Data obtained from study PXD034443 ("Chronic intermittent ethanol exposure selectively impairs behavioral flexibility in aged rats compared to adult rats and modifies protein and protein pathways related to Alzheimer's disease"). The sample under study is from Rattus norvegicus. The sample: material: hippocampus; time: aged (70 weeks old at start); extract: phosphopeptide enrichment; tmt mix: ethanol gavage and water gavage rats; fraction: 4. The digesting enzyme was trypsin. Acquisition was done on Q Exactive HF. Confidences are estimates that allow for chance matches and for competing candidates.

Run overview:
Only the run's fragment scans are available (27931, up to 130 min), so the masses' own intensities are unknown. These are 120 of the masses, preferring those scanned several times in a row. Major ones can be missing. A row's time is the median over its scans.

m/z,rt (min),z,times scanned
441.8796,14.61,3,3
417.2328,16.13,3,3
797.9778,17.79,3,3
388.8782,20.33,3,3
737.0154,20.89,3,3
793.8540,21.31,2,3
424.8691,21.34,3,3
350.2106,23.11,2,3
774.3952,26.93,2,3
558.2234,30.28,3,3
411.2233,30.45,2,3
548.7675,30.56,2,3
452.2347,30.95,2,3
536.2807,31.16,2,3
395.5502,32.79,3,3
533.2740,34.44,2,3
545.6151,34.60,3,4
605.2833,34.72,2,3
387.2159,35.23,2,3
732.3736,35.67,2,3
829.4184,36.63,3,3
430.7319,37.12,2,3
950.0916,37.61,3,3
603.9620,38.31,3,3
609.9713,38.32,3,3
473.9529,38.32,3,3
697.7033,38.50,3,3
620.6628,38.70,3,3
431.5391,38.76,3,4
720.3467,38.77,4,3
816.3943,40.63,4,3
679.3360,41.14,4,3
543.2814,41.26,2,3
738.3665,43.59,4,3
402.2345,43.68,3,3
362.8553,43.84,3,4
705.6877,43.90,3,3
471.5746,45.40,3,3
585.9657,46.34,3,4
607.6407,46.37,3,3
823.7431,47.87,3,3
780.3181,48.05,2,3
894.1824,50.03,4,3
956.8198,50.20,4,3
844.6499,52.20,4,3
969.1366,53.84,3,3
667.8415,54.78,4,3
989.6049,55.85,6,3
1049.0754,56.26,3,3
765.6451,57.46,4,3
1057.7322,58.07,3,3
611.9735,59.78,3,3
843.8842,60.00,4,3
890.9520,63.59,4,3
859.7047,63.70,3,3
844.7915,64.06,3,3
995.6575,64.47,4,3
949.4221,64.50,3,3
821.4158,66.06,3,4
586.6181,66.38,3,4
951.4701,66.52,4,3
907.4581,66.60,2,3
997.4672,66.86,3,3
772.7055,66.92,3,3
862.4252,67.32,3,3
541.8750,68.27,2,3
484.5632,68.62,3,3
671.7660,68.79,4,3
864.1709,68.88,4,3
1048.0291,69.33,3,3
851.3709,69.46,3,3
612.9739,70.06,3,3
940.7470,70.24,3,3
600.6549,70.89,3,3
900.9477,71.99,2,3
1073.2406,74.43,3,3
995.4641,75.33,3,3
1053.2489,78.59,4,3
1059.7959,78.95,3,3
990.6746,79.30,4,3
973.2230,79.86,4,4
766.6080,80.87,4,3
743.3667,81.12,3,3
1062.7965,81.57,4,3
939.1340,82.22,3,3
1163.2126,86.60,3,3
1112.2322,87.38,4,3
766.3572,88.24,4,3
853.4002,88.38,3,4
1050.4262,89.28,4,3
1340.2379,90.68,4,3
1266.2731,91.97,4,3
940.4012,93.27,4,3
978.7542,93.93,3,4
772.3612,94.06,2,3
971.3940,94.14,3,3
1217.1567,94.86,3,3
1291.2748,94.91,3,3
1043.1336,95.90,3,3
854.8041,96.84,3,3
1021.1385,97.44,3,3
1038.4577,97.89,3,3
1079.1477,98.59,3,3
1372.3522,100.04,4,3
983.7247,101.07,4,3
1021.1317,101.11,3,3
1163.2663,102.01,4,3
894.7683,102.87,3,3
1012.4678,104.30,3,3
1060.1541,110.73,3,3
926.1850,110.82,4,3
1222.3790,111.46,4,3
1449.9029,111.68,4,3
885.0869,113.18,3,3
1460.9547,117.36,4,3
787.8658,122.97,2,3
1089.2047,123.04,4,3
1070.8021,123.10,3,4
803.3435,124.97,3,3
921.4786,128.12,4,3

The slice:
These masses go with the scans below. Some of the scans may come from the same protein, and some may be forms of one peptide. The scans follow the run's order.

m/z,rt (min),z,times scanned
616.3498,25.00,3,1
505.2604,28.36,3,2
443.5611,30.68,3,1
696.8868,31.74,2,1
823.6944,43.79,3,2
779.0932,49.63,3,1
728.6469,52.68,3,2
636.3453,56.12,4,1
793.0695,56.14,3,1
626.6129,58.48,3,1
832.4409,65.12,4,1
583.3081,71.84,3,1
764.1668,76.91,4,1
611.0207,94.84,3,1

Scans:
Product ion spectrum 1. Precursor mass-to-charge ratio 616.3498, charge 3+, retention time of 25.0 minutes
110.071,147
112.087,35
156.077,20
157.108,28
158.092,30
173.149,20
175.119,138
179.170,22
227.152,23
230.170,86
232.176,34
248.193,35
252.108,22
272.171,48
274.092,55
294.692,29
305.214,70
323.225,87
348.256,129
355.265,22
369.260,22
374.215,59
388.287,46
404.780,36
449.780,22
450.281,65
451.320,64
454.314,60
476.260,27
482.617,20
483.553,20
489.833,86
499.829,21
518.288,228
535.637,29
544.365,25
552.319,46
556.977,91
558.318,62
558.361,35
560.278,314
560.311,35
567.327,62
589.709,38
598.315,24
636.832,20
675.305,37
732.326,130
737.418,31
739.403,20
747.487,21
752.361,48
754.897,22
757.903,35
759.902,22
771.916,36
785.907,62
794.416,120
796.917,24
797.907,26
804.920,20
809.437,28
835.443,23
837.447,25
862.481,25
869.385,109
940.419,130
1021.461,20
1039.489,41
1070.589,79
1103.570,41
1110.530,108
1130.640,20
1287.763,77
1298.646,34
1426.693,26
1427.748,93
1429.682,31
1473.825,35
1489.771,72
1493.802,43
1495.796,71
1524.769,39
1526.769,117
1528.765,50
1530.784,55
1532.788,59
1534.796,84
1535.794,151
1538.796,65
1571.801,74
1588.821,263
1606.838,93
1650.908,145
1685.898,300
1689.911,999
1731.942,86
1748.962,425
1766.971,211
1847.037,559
Assignment: [+304.2071]-K[+304.2071]AVAHGDGEAQR
Chance of being right: 99%
Next best: nothing close
Ion assignments: 110.071 [imm H] | 112.087 [imm R-17] | 157.108 [y1-18] | 158.092 [y1-17] | 175.119 [y1] | 305.214 [whole tag] | 369.260 [b1^2] | 374.215 [y3] | 404.780 [b2^2] | 454.314 [b3^2] | 489.833 [b4^2] | 558.361 [b5^2] | 560.278 [y5] | 675.305 [y6] | 732.326 [y7] | 737.418 [b9^2] | 869.385 [y8] | 940.419 [y9] | 1039.489 [y10] | 1110.530 [y11] | 1287.763 [b7] | 1473.825 [b9] | 1847.037 [parent]

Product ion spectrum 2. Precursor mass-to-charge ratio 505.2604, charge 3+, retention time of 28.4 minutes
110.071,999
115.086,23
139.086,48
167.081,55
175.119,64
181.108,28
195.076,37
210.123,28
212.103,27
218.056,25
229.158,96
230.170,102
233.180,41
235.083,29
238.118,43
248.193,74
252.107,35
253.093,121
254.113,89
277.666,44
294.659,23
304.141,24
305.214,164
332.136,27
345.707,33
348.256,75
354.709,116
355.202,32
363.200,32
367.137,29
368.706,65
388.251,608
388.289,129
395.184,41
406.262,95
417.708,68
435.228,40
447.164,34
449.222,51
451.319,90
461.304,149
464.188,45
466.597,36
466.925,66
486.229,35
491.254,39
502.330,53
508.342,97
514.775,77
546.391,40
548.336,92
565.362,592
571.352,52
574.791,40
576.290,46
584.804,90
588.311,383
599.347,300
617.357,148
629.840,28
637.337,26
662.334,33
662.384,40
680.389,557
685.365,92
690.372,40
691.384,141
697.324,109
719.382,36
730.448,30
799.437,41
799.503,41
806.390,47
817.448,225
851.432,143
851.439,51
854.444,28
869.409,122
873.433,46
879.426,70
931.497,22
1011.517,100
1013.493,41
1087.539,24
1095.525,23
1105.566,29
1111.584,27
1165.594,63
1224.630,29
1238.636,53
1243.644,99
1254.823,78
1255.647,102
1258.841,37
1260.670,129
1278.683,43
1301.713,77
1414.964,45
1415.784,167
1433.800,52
Assignment: [+304.2071]-T[+79.9663]PNHDGGK[+304.2071]
Chance of being right: 99%
Next best: nothing close
Ion assignments: 110.071 [imm H] | 305.214 [whole tag] | 367.137 [internal NHD] | 368.706 [b4-98^2] | 451.319 [y1] | 464.188 [internal PNHD] | 486.229 [b1] | 508.342 [y2] | 514.775 [y7^2] | 548.336 [y3-17] | 565.362 [y3] | 599.347 [b3-98] | 662.384 [y4-18] | 680.389 [y4] | 697.324 [b3] | 799.437 [y5-18] | 817.448 [y5] | 851.432 [b5-98] | 931.497 [y6] | 1011.517 [y7-17]

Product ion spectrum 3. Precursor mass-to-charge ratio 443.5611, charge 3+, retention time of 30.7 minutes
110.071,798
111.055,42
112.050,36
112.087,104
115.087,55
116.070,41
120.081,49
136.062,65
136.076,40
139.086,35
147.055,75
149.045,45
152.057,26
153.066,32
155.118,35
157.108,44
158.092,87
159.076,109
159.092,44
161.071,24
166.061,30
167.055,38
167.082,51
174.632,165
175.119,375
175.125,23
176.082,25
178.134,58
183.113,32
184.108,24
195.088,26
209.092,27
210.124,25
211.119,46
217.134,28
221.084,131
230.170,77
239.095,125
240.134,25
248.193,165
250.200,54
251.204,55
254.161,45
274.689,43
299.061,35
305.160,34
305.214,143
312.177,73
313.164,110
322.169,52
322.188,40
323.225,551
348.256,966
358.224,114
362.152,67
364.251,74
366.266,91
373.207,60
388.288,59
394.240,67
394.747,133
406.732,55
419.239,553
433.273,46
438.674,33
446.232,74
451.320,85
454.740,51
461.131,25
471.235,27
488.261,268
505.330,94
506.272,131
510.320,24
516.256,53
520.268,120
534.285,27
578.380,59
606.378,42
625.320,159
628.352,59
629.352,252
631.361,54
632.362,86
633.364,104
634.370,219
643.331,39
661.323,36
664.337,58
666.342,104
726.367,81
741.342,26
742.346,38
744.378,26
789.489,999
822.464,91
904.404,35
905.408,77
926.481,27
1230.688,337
Assignment: [+304.2071]-LSTHS[+79.9663]PFR
Chance of being right: 95%
Next best: nothing close
Ion assignments: 110.071 [imm H] | 112.087 [imm R-17] | 120.081 [imm F] | 157.108 [y1-18] | 158.092 [y1-17] | 175.119 [y1] | 210.124 [y3^2] | 305.160 [y2-17] | 305.214 [whole tag] | 313.164 [y5-98^2] | 322.188 [y2] | 362.152 [y5^2] | 406.732 [b5-98^2] | 419.239 [y3] | 488.261 [y4-98] | 505.330 [b2] | 578.380 [a3] | 606.378 [b3] | 625.320 [y5-98] | 726.367 [y6-98]

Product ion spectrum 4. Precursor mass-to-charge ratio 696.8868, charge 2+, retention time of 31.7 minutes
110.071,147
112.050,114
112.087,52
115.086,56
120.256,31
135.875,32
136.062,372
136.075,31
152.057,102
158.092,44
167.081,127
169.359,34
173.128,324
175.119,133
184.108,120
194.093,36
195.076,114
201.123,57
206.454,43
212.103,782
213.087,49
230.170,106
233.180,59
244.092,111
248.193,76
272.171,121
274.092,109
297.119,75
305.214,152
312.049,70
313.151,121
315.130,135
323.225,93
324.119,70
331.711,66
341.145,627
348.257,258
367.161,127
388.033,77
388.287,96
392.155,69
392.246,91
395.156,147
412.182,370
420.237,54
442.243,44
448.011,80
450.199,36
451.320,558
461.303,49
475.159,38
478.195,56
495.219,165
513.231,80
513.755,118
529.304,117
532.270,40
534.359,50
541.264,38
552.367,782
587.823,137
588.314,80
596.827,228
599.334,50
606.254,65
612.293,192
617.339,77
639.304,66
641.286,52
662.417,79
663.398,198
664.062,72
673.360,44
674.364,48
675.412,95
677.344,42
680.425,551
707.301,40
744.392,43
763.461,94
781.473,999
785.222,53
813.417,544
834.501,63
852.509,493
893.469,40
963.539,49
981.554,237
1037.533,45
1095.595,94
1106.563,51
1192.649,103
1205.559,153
Assignment: TVPNEATQTK[+304.2071]
Chance of being right: 99%
Next best: nothing close
Ion assignments: 173.128 [a2] | 184.108 [internal PN-28] | 201.123 [b2] | 212.103 [internal PN] | 244.092 [internal NE] | 297.119 [internal NEA-18] | 305.214 [whole tag] | 315.130 [internal NEA] | 341.145 [internal PNE] | 412.182 [internal PNEA] | 451.320 [y1] | 513.231 [internal PNEAT] | 534.359 [y2-18] | 541.264 [b5] | 552.367 [y2] | 587.823 [y8-18^2] | 588.314 [y8-17^2] | 596.827 [y8^2] | 612.293 [b6] | 641.286 [internal PNEATQ] | 662.417 [y3-18] | 663.398 [y3-17] | 680.425 [y3] | 763.461 [y4-18] | 781.473 [y4] | 834.501 [y5-18] | 852.509 [y5] | 963.539 [y6-18] | 981.554 [y6] | 1095.595 [y7] | 1192.649 [y8]

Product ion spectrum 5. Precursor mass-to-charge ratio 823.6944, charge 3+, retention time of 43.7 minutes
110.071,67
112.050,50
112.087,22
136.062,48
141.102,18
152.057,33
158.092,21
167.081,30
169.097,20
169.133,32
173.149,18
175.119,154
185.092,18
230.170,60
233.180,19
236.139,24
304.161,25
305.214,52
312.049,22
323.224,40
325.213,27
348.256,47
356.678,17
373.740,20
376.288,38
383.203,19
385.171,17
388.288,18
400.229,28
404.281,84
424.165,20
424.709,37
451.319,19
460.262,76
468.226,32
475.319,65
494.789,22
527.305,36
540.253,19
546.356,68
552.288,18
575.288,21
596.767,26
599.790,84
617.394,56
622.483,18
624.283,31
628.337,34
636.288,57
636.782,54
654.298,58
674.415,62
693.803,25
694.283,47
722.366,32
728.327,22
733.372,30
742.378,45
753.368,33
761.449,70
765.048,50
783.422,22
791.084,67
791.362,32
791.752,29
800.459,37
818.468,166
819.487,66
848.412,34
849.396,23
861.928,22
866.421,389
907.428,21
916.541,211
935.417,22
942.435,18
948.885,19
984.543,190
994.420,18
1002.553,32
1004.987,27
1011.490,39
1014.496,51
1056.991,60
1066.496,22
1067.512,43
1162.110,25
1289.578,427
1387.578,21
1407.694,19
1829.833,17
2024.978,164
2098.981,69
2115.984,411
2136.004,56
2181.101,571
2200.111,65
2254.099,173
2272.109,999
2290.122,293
Assignment: [+304.2071]-VAAAGSGPS[+79.9663]PPC[+57.0215]S[+79.9663]PGHDRER
Chance of being right: 99%
Next best: nothing close
Ion assignments: 110.071 [imm H] | 112.087 [imm R-17] | 158.092 [y1-17] | 175.119 [y1] | 304.161 [y2] | 305.214 [whole tag] | 356.678 [y5^2] | 376.288 [a1] | 404.281 [b1] | 424.709 [y7-18^2] | 460.262 [y3] | 468.226 [y8-98^2] | 475.319 [b2] | 546.356 [b3] | 575.288 [y4] | 596.767 [y10-98^2] | 617.394 [b4] | 674.415 [b5] | 694.283 [y11^2] | 761.449 [b6] | 800.459 [b7-18] | 818.468 [b7] | 848.412 [y7-18] | 849.396 [y7-17] | 866.421 [y7] | 948.885 [y18-98^2] | 984.543 [b9-98] | 1289.578 [y11-98]

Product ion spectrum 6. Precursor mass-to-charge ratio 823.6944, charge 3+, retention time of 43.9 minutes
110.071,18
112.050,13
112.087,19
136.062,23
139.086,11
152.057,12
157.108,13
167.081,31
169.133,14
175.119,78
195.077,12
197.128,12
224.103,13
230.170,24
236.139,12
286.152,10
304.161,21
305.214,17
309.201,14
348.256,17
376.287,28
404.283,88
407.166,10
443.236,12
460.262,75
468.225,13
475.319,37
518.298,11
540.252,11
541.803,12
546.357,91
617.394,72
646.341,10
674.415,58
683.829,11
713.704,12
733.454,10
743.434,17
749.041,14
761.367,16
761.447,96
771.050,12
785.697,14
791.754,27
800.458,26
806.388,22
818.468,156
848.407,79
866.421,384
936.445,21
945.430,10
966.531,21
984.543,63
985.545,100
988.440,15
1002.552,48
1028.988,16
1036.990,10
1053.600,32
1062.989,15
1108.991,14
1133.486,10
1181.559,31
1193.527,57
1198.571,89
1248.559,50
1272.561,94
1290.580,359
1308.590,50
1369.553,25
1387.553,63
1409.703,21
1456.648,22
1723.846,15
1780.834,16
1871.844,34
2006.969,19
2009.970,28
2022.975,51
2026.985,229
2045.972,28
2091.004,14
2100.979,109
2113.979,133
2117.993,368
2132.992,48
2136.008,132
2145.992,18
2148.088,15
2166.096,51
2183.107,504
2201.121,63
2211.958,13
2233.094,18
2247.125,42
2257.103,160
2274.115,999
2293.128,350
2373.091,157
Same precursor as scan 5 and at about the same time. The peaks in common include that scan's b4, b5, b6, b7, y1, y2, y3 and y7.
Assignment: [+304.2071]-VAAAGSGPS[+79.9663]PPC[+57.0215]S[+79.9663]PGHDRER
Chance of being right: 99%
Next best: nothing close
Ion assignments: 110.071 [imm H] | 112.087 [imm R-17] | 157.108 [y1-18] | 175.119 [y1] | 286.152 [y2-18] | 304.161 [y2] | 305.214 [whole tag] | 376.287 [a1] | 404.283 [b1] | 407.166 [internal PGHD] | 443.236 [y3-17] | 460.262 [y3] | 468.225 [y8-98^2] | 475.319 [b2] | 546.357 [b3] | 617.394 [b4] | 674.415 [b5] | 733.454 [a6] | 743.434 [b6-18] | 761.447 [b6] | 800.458 [b7-18] | 818.468 [b7] | 848.407 [y7-18] | 866.421 [y7] | 984.543 [b9-98] | 1369.553 [y11-18] | 1387.553 [y11]

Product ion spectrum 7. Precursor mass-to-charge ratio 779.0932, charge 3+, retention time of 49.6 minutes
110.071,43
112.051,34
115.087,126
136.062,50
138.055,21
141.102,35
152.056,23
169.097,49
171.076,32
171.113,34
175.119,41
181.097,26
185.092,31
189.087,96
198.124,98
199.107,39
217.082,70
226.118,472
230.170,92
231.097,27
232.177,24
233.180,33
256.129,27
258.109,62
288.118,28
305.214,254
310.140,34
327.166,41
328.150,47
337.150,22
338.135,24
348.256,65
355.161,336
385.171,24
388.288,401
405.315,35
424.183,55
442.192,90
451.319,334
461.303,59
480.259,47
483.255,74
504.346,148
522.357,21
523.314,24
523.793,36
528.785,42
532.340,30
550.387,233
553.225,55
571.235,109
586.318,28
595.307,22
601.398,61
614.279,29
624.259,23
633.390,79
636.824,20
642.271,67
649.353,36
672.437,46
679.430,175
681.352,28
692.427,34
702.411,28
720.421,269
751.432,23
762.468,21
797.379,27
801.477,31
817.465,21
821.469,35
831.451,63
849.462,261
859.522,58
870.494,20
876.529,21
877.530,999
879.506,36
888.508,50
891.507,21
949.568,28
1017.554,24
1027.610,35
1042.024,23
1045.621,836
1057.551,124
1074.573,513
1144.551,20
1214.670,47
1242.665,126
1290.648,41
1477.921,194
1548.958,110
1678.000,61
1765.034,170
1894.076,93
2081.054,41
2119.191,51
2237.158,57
Assignment: SEPQESEAK[+304.2071]PAPTEVK[+304.2071]
Chance of being right: 99%
Next best: nothing close
Ion assignments: 141.102 [internal PA-28] | 169.097 [internal PA] | 171.113 [internal PT-28] | 181.097 [internal PT-18] | 189.087 [a2] | 198.124 [internal PQ-28] | 199.107 [internal PT] | 217.082 [b2] | 226.118 [internal PQ] | 231.097 [internal TE] | 258.109 [internal QE] | 288.118 [internal SEA] | 305.214 [whole tag] | 310.140 [internal PTE-18] | 328.150 [internal PTE] | 337.150 [internal EPQ-18] | 355.161 [internal EPQ] | 424.183 [b4-18] | 442.192 [b4] | 451.319 [y1] | 504.346 [internal AK[+304.2071]] | 523.314 [y7^2] | 550.387 [y2] | 553.225 [b5-18] | 571.235 [b5] | 595.307 [internal PAPTEV] | 601.398 [internal AK[+304.2071]P] | 633.390 [internal EAK[+304.2071]] | 636.824 [b9-18^2] | 642.271 [internal PQESEA] | 672.437 [internal AK[+304.2071]PA] | 679.430 [y3] | 720.421 [internal SEAK[+304.2071]] | 762.468 [y4-18] | 859.522 [y5-18] | 877.530 [y5] | 1027.610 [y7-18] | 1045.621 [y7] | 1290.648 [b9] | 1477.921 [y8] | 1548.958 [y9] | 1678.000 [y10] | 1765.034 [y11] | 1894.076 [y12] | 2119.191 [y14]

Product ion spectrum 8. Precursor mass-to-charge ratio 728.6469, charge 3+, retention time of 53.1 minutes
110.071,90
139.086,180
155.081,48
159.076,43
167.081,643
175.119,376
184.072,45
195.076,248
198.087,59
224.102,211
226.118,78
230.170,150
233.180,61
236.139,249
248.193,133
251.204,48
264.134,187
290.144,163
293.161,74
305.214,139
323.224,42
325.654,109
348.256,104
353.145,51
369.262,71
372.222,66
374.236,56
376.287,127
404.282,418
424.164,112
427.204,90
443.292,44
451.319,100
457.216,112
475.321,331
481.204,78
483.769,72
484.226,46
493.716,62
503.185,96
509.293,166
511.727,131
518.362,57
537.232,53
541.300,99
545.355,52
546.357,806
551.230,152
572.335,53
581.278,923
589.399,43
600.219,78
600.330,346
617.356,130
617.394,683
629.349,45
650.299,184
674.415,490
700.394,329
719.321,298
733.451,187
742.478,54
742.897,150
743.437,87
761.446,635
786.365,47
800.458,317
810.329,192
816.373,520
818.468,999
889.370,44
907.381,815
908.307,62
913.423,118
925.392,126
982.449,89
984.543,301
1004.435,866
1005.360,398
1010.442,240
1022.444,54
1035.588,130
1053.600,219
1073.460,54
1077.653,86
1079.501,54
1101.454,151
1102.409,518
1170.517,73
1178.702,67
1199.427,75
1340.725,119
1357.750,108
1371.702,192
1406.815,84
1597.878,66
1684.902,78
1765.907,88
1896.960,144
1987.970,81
Compared with scan 5, the neutral mass is about 285.14 Da lighter. The peaks in common include that scan's b1, b2, b3, b4, b5, b6, b7 and y1. Shifted by that mass: scan 5's y4 to 290.144 (y2 here), y7 to 581.278 (y5 here).
Assignment: [+304.2071]-VAAAGSGPS[+79.9663]PPC[+57.0215]S[+79.9663]PGHDR
Chance of being right: 99%
Next best: nothing close
Ion assignments: 110.071 [imm H] | 155.081 [internal GP] | 175.119 [y1] | 290.144 [y2] | 305.214 [whole tag] | 325.654 [y6-98^2] | 376.287 [a1] | 404.282 [b1] | 427.204 [y3] | 475.321 [b2] | 484.226 [y4] | 503.185 [y8^2] | 518.362 [a3] | 546.357 [b3] | 581.278 [y5] | 589.399 [a4] | 617.394 [b4] | 650.299 [y6-98] | 674.415 [b5] | 733.451 [a6] | 743.437 [b6-18] | 761.446 [b6] | 800.458 [b7-18] | 810.329 [y7-98] | 818.468 [b7] | 907.381 [y8-98] | 908.307 [y7] | 984.543 [b9-98] | 1004.435 [y9-98] | 1005.360 [y8] | 1102.409 [y9]

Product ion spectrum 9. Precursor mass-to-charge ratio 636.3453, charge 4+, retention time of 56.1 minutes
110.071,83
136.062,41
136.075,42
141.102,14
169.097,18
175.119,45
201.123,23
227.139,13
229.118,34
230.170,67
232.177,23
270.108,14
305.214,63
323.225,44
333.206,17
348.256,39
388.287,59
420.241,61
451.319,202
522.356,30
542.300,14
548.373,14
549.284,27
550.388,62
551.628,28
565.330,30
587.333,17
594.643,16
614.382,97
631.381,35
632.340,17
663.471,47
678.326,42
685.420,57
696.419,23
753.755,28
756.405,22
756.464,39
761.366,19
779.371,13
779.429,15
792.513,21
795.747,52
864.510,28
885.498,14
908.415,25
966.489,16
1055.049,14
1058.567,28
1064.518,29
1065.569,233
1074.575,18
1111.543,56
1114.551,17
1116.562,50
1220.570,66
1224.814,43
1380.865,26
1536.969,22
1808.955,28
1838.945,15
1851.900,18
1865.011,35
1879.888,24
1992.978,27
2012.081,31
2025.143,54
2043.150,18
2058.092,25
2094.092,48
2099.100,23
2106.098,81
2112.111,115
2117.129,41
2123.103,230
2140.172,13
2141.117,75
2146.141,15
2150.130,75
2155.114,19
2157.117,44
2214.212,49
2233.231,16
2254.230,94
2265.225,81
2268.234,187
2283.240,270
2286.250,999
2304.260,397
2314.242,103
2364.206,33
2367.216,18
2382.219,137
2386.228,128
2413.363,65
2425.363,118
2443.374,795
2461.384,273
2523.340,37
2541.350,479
Assignment: [+304.2071]-DEETERSS[+79.9663]K[+304.2071]ELVK[+304.2071]
Chance of being right: 65%
Next best: [+304.2071]-DEETERS[+79.9663]SK[+304.2071]ELVK[+304.2071] (prob. 30%)
Positional isomers that this scan does not fully resolve.
Ion assignments (top candidate): 305.214 [whole tag] | 420.241 [b1] | 451.319 [y1] | 549.284 [b2] | 550.388 [y2] | 663.471 [y3] | 678.326 [b3] | 761.366 [b4-18] | 779.371 [b4] | 792.513 [y4] | 908.415 [b5] | 1064.518 [b6] | 1220.570 [b8-98] | 1224.814 [y5] | 1380.865 [y7-98] | 1536.969 [y8-98] | 1851.900 [a10] | 1879.888 [b10] | 1992.978 [b11] | 2025.143 [y12-98] | 2106.098 [y12-17] | 2123.103 [y12]

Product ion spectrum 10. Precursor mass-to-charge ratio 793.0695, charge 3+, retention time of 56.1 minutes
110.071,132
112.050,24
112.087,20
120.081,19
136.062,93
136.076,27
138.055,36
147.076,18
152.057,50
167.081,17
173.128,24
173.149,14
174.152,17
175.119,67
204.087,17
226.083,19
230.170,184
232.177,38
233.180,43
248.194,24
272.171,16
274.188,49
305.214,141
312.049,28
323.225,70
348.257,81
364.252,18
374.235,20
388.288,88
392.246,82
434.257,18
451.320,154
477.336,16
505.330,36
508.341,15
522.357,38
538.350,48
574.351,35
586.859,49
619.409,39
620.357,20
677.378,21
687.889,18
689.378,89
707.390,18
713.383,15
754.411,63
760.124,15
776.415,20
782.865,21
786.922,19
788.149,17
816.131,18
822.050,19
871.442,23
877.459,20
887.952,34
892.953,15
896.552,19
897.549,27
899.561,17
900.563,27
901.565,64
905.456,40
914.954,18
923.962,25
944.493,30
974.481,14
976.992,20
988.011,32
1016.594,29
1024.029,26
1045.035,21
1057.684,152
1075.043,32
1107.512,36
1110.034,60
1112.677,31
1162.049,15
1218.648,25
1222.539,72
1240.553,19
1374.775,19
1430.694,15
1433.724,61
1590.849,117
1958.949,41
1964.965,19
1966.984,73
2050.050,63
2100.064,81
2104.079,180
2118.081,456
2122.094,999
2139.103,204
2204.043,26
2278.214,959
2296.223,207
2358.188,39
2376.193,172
Assignment: [+304.2071]-SLSDS[+79.9663]ESDDSK[+304.2071]SK[+304.2071]
Chance of being right: 85%
Next best: [+304.2071]-SLS[+79.9663]DSESDDSK[+304.2071]SK[+304.2071] (prob. 5%)
Positional isomers that this scan does not fully resolve.
Ion assignments (top candidate): 305.214 [whole tag] | 364.252 [a1] | 392.246 [b1] | 451.320 [y1] | 477.336 [a2] | 505.330 [b2] | 538.350 [y2] | 574.351 [b3-18] | 586.859 [y5^2] | 687.889 [y7^2] | 689.378 [b4-18] | 707.390 [b4] | 776.415 [b5-98] | 786.922 [y9-98^2] | 871.442 [b11-98^2] | 887.952 [y11-98^2] | 905.456 [b6-98] | 914.954 [b12-98^2] | 944.493 [y12-98^2] | 1057.684 [y4] | 1107.512 [b8-98] | 1222.539 [b9-98] | 1374.775 [y7]

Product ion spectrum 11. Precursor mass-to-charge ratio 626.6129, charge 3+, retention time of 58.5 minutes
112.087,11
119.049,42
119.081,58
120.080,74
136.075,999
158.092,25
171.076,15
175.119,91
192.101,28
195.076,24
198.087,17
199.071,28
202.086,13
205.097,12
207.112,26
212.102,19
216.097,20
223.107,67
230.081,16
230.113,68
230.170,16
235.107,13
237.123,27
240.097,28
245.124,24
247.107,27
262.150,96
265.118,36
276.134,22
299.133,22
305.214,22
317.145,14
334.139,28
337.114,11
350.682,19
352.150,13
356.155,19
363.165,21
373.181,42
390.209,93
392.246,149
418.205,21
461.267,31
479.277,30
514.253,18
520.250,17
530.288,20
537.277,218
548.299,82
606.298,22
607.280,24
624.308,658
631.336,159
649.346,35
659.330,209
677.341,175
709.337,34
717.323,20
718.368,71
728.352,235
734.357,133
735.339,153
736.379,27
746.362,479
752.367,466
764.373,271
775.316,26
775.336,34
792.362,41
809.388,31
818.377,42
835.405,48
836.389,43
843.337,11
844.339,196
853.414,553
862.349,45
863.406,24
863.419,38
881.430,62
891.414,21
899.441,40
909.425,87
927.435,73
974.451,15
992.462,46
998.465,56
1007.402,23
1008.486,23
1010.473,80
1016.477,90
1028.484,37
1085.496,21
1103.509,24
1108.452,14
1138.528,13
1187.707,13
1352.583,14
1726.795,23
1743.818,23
Assignment: [+304.2071]-SSS[+79.9663]ESYTQSFQSR
Chance of being right: 95%
Next best: nothing close
Ion assignments: 112.087 [imm R-17] | 120.080 [imm F] | 136.075 [imm Y] | 158.092 [y1-17] | 175.119 [y1] | 198.087 [internal QS-18] | 207.112 [internal SF-28] | 212.102 [internal TQ-18] | 216.097 [internal QS] | 230.113 [internal TQ] | 235.107 [internal SF] | 237.123 [internal YT-28] | 245.124 [y2-17] | 247.107 [internal YT-18] | 262.150 [y2] | 265.118 [internal YT] | 276.134 [internal FQ] | 299.133 [internal TQS-18] | 305.214 [whole tag] | 317.145 [internal TQS] | 334.139 [internal SYT-18] | 352.150 [internal SYT] | 363.165 [internal QSF] | 373.181 [y3-17] | 390.209 [y3] | 392.246 [b1] | 418.205 [y7-18^2] | 461.267 [b2-18] | 479.277 [b2] | 520.250 [y4-17] | 537.277 [y4] | 548.299 [b3-98] | 606.298 [y5-18] | 607.280 [y5-17] | 624.308 [y5] | 677.341 [b4-98] | 734.357 [y6-18] | 735.339 [y6-17] | 752.367 [y6] | 764.373 [b5-98] | 775.316 [b4] | 835.405 [y7-18] | 836.389 [y7-17] | 844.339 [b5-18] | 853.414 [y7] | 862.349 [b5] | 927.435 [b6-98] | 998.465 [y8-18] | 1007.402 [b6-18] | 1016.477 [y8] | 1028.484 [b7-98] | 1085.496 [y9-18] | 1103.509 [y9] | 1108.452 [b7-18]

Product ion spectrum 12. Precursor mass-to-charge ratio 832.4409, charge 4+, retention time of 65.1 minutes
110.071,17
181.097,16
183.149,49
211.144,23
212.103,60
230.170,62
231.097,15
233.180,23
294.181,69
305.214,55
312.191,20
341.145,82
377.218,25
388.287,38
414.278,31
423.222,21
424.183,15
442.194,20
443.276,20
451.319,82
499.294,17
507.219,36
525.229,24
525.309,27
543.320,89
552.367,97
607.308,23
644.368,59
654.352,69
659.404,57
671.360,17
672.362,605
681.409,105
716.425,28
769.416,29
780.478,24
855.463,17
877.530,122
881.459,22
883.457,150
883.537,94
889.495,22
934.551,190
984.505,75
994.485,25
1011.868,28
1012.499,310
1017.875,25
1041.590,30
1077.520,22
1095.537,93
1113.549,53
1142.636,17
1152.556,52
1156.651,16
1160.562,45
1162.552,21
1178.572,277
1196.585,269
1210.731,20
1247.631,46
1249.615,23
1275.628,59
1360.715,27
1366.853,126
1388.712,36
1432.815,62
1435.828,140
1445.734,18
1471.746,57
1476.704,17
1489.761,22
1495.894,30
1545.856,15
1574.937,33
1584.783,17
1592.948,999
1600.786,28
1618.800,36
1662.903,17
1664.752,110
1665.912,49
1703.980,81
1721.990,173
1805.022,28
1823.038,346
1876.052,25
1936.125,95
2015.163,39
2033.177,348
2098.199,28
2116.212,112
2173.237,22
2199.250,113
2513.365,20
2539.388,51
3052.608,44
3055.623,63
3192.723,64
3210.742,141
Assignment: [+304.2071]-HTEPNETT[+79.9663]PLTEPEK[+304.2071]GPVETK[+304.2071]
Chance of being right: 98%
Next best: nothing close
Ion assignments: 110.071 [imm H] | 183.149 [internal PL-28] | 211.144 [internal PL] | 212.103 [internal PN] | 231.097 [internal TE] | 294.181 [internal PLT-18] | 305.214 [whole tag] | 312.191 [internal PLT] | 341.145 [internal EPN] | 414.278 [a1] | 442.194 [internal TEPN] | 451.319 [y1] | 525.309 [b2-18] | 543.320 [b2] | 552.367 [y2] | 644.368 [a3] | 654.352 [b3-18] | 659.404 [internal PEK[+304.2071]] | 672.362 [b3] | 681.409 [y3] | 716.425 [internal PEK[+304.2071]G] | 769.416 [b4] | 780.478 [y4] | 855.463 [a5] | 877.530 [y5] | 883.457 [b5] | 934.551 [y6] | 984.505 [a6] | 994.485 [b6-18] | 1012.499 [b6] | 1095.537 [b7-18] | 1113.549 [b7] | 1196.585 [b8-98] | 1366.853 [y7] | 1495.894 [y8] | 1574.937 [y9-18] | 1592.948 [y9] | 1703.980 [y10-18] | 1721.990 [y10] | 1805.022 [y11-18] | 1823.038 [y11] | 1936.125 [y12] | 2015.163 [y13-18] | 2033.177 [y13] | 2116.212 [y14-98]

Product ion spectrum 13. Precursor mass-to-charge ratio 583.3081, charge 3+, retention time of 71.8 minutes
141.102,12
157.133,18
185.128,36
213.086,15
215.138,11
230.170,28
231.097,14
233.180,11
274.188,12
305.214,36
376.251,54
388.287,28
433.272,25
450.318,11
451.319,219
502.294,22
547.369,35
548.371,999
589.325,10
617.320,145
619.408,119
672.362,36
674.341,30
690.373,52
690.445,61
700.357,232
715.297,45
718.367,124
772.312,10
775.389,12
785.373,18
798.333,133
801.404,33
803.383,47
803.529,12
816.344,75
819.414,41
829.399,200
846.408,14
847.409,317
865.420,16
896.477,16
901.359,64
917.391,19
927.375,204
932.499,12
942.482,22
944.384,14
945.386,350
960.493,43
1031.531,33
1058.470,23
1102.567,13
Assignment: [+304.2071]-AGS[+79.9663]DTELAAPK[+304.2071]
Chance of being right: 99%
Next best: nothing close
Ion assignments: 157.133 [internal LA-28] | 185.128 [internal LA] | 213.086 [internal TE-18] | 231.097 [internal TE] | 305.214 [whole tag] | 376.251 [b1] | 433.272 [b2] | 451.319 [y1] | 502.294 [b3-98] | 548.371 [y2] | 617.320 [b4-98] | 619.408 [y3] | 690.445 [y4] | 715.297 [b4] | 718.367 [b5-98] | 798.333 [b5-18] | 803.529 [y5] | 816.344 [b5] | 847.409 [b6-98] | 917.391 [a6] | 927.375 [b6-18] | 945.386 [b6] | 960.493 [b7-98] | 1031.531 [b8-98] | 1058.470 [b7] | 1102.567 [b9-98]

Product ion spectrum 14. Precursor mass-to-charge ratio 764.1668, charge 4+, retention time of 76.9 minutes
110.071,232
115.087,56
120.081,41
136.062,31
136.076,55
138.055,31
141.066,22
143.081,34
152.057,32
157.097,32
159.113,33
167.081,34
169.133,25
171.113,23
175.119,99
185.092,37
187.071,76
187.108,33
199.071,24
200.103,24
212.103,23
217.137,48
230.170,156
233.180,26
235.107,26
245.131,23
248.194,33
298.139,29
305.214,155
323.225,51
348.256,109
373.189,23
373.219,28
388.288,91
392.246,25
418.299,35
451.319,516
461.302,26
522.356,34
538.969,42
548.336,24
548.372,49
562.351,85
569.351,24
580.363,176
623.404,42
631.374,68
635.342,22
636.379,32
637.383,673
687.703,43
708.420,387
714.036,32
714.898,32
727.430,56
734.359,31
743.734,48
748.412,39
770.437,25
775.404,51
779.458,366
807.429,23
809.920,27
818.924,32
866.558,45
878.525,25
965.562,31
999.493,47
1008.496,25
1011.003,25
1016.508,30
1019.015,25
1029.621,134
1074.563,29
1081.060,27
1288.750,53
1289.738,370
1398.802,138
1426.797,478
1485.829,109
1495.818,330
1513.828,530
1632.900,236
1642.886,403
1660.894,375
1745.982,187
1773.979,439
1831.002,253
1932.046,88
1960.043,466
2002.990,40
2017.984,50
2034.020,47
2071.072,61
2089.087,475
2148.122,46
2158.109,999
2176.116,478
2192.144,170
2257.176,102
Assignment: [+304.2071]-EK[+304.2071]YPYHSFIGEESVAAGEK[+304.2071]
Chance of being right: 99%
Next best: nothing close
Ion assignments: 110.071 [imm H] | 115.087 [internal AA-28] | 120.081 [imm F] | 136.076 [imm Y] | 143.081 [internal AA] | 159.113 [internal SV-28] | 171.113 [internal IG] | 187.071 [internal GE] | 187.108 [internal SV] | 200.103 [internal AAG] | 235.107 [internal SF] | 305.214 [whole tag] | 451.319 [y1] | 562.351 [y2-18] | 580.363 [y2] | 637.383 [y3] | 708.420 [y4] | 748.412 [b7-18^2] | 779.458 [y5] | 866.558 [b2] | 878.525 [y6] | 965.562 [y7] | 1029.621 [b3] | 1289.738 [b5] | 1398.802 [a6] | 1426.797 [b6] | 1485.829 [a7] | 1495.818 [b7-18] | 1513.828 [b7] | 1632.900 [a8] | 1642.886 [b8-18] | 1660.894 [b8] | 1745.982 [a9] | 1773.979 [b9] | 1831.002 [b10] | 1932.046 [a11] | 1960.043 [b11] | 2071.072 [b12-18] | 2089.087 [b12] | 2148.122 [a13] | 2158.109 [b13-18] | 2176.116 [b13] | 2257.176 [b14-18]

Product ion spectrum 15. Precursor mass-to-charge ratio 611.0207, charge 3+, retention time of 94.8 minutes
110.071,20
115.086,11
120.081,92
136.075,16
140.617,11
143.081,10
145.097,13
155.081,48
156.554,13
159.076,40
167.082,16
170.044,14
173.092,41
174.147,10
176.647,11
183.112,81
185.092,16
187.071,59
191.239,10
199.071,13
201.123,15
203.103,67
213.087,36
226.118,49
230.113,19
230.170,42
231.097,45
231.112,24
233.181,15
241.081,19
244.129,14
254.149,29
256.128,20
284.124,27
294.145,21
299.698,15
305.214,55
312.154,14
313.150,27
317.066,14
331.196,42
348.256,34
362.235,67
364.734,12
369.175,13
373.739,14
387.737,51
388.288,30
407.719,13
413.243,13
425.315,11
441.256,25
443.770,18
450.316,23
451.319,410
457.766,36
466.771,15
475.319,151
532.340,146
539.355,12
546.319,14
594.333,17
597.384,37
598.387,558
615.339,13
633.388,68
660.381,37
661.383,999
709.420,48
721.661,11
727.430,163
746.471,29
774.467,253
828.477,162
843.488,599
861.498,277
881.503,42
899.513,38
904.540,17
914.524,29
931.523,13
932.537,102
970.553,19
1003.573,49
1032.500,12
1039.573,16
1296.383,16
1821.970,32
Assignment: [+304.2071]-GLGEISAATEFK[+304.2071]
Chance of being right: 99%
Next best: nothing close
Ion assignments: 115.086 [internal AA-28] | 120.081 [imm F] | 143.081 [internal AA] | 145.097 [internal AT-28] | 155.081 [internal AT-18] | 159.076 [internal SA] | 173.092 [internal AT] | 183.112 [internal IS-18] | 187.071 [internal GE] | 201.123 [internal IS] | 203.103 [internal TE-28] | 213.087 [internal TE-18] | 226.118 [internal AAT-18] | 230.113 [internal SAA] | 231.097 [internal TE] | 244.129 [internal AAT] | 299.698 [y2^2] | 305.214 [whole tag] | 362.235 [b1] | 441.256 [y5-18^2] | 451.319 [y1] | 475.319 [b2] | 532.340 [b3] | 598.387 [y2] | 633.388 [a4] | 661.383 [b4] | 709.420 [y3-18] | 727.430 [y3] | 746.471 [a5] | 774.467 [b5] | 828.477 [y4] | 843.488 [b6-18] | 861.498 [b6] | 881.503 [y5-18] | 899.513 [y5] | 904.540 [a7] | 914.524 [b7-18] | 932.537 [b7] | 970.553 [y6] | 1003.573 [b8] | 1039.573 [y7-18]

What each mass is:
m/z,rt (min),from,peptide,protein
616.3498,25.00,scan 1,[+304.2071]-K[+304.2071]AVAHGDGEAQR,Fasn
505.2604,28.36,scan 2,[+304.2071]-T[+79.9663]PNHDGGK[+304.2071],Ncam1
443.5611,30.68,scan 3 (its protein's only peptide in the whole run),[+304.2071]-LSTHS[+79.9663]PFR,Epb41 (rests on one peptide)
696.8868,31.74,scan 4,TVPNEATQTK[+304.2071],Ncam1
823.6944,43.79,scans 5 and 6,[+304.2071]-VAAAGSGPS[+79.9663]PPC[+57.0215]S[+79.9663]PGHDRER,Pi4k2a
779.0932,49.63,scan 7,SEPQESEAK[+304.2071]PAPTEVK[+304.2071],Ncam1
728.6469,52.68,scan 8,[+304.2071]-VAAAGSGPS[+79.9663]PPC[+57.0215]S[+79.9663]PGHDR,Pi4k2a
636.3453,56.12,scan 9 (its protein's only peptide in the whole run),[+304.2071]-DEETERSS[+79.9663]K[+304.2071]ELVK[+304.2071] (site uncertain),"RCG51764, isoform CRA_e (A6K3C3) (rests on one peptide)"
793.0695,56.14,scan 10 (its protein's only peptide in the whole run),[+304.2071]-SLSDS[+79.9663]ESDDSK[+304.2071]SK[+304.2071] (site uncertain),Cbx3 (rests on one peptide)
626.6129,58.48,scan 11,[+304.2071]-SSS[+79.9663]ESYTQSFQSR,Pi4k2a
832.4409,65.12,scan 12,[+304.2071]-HTEPNETT[+79.9663]PLTEPEK[+304.2071]GPVETK[+304.2071],Ncam1
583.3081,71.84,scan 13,[+304.2071]-AGS[+79.9663]DTELAAPK[+304.2071],Fasn
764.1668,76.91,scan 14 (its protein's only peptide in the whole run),[+304.2071]-EK[+304.2071]YPYHSFIGEESVAAGEK[+304.2071],Impa1 (rests on one peptide)
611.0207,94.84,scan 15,[+304.2071]-GLGEISAATEFK[+304.2071],Ncam1

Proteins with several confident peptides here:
- Scans 1 and 13: 2 peptides of Fatty acid synthase (Fasn, P12785). These scans cover residues 2109-2120 and 2189-2199 of its 2505 residues.
- Scans 2, 4, 7, 12 and 15: 5 peptides of Neural cell adhesion molecule 1 (Ncam1, P13596). These scans cover residues 594-605 and 798-852 of its 858 residues.
- Scans 5, 6, 8 and 11: 3 peptides of Phosphatidylinositol 4-kinase type 2-alpha (Pi4k2a, Q99M64). These scans cover residues 38-57 and 459-471 of its 478 residues.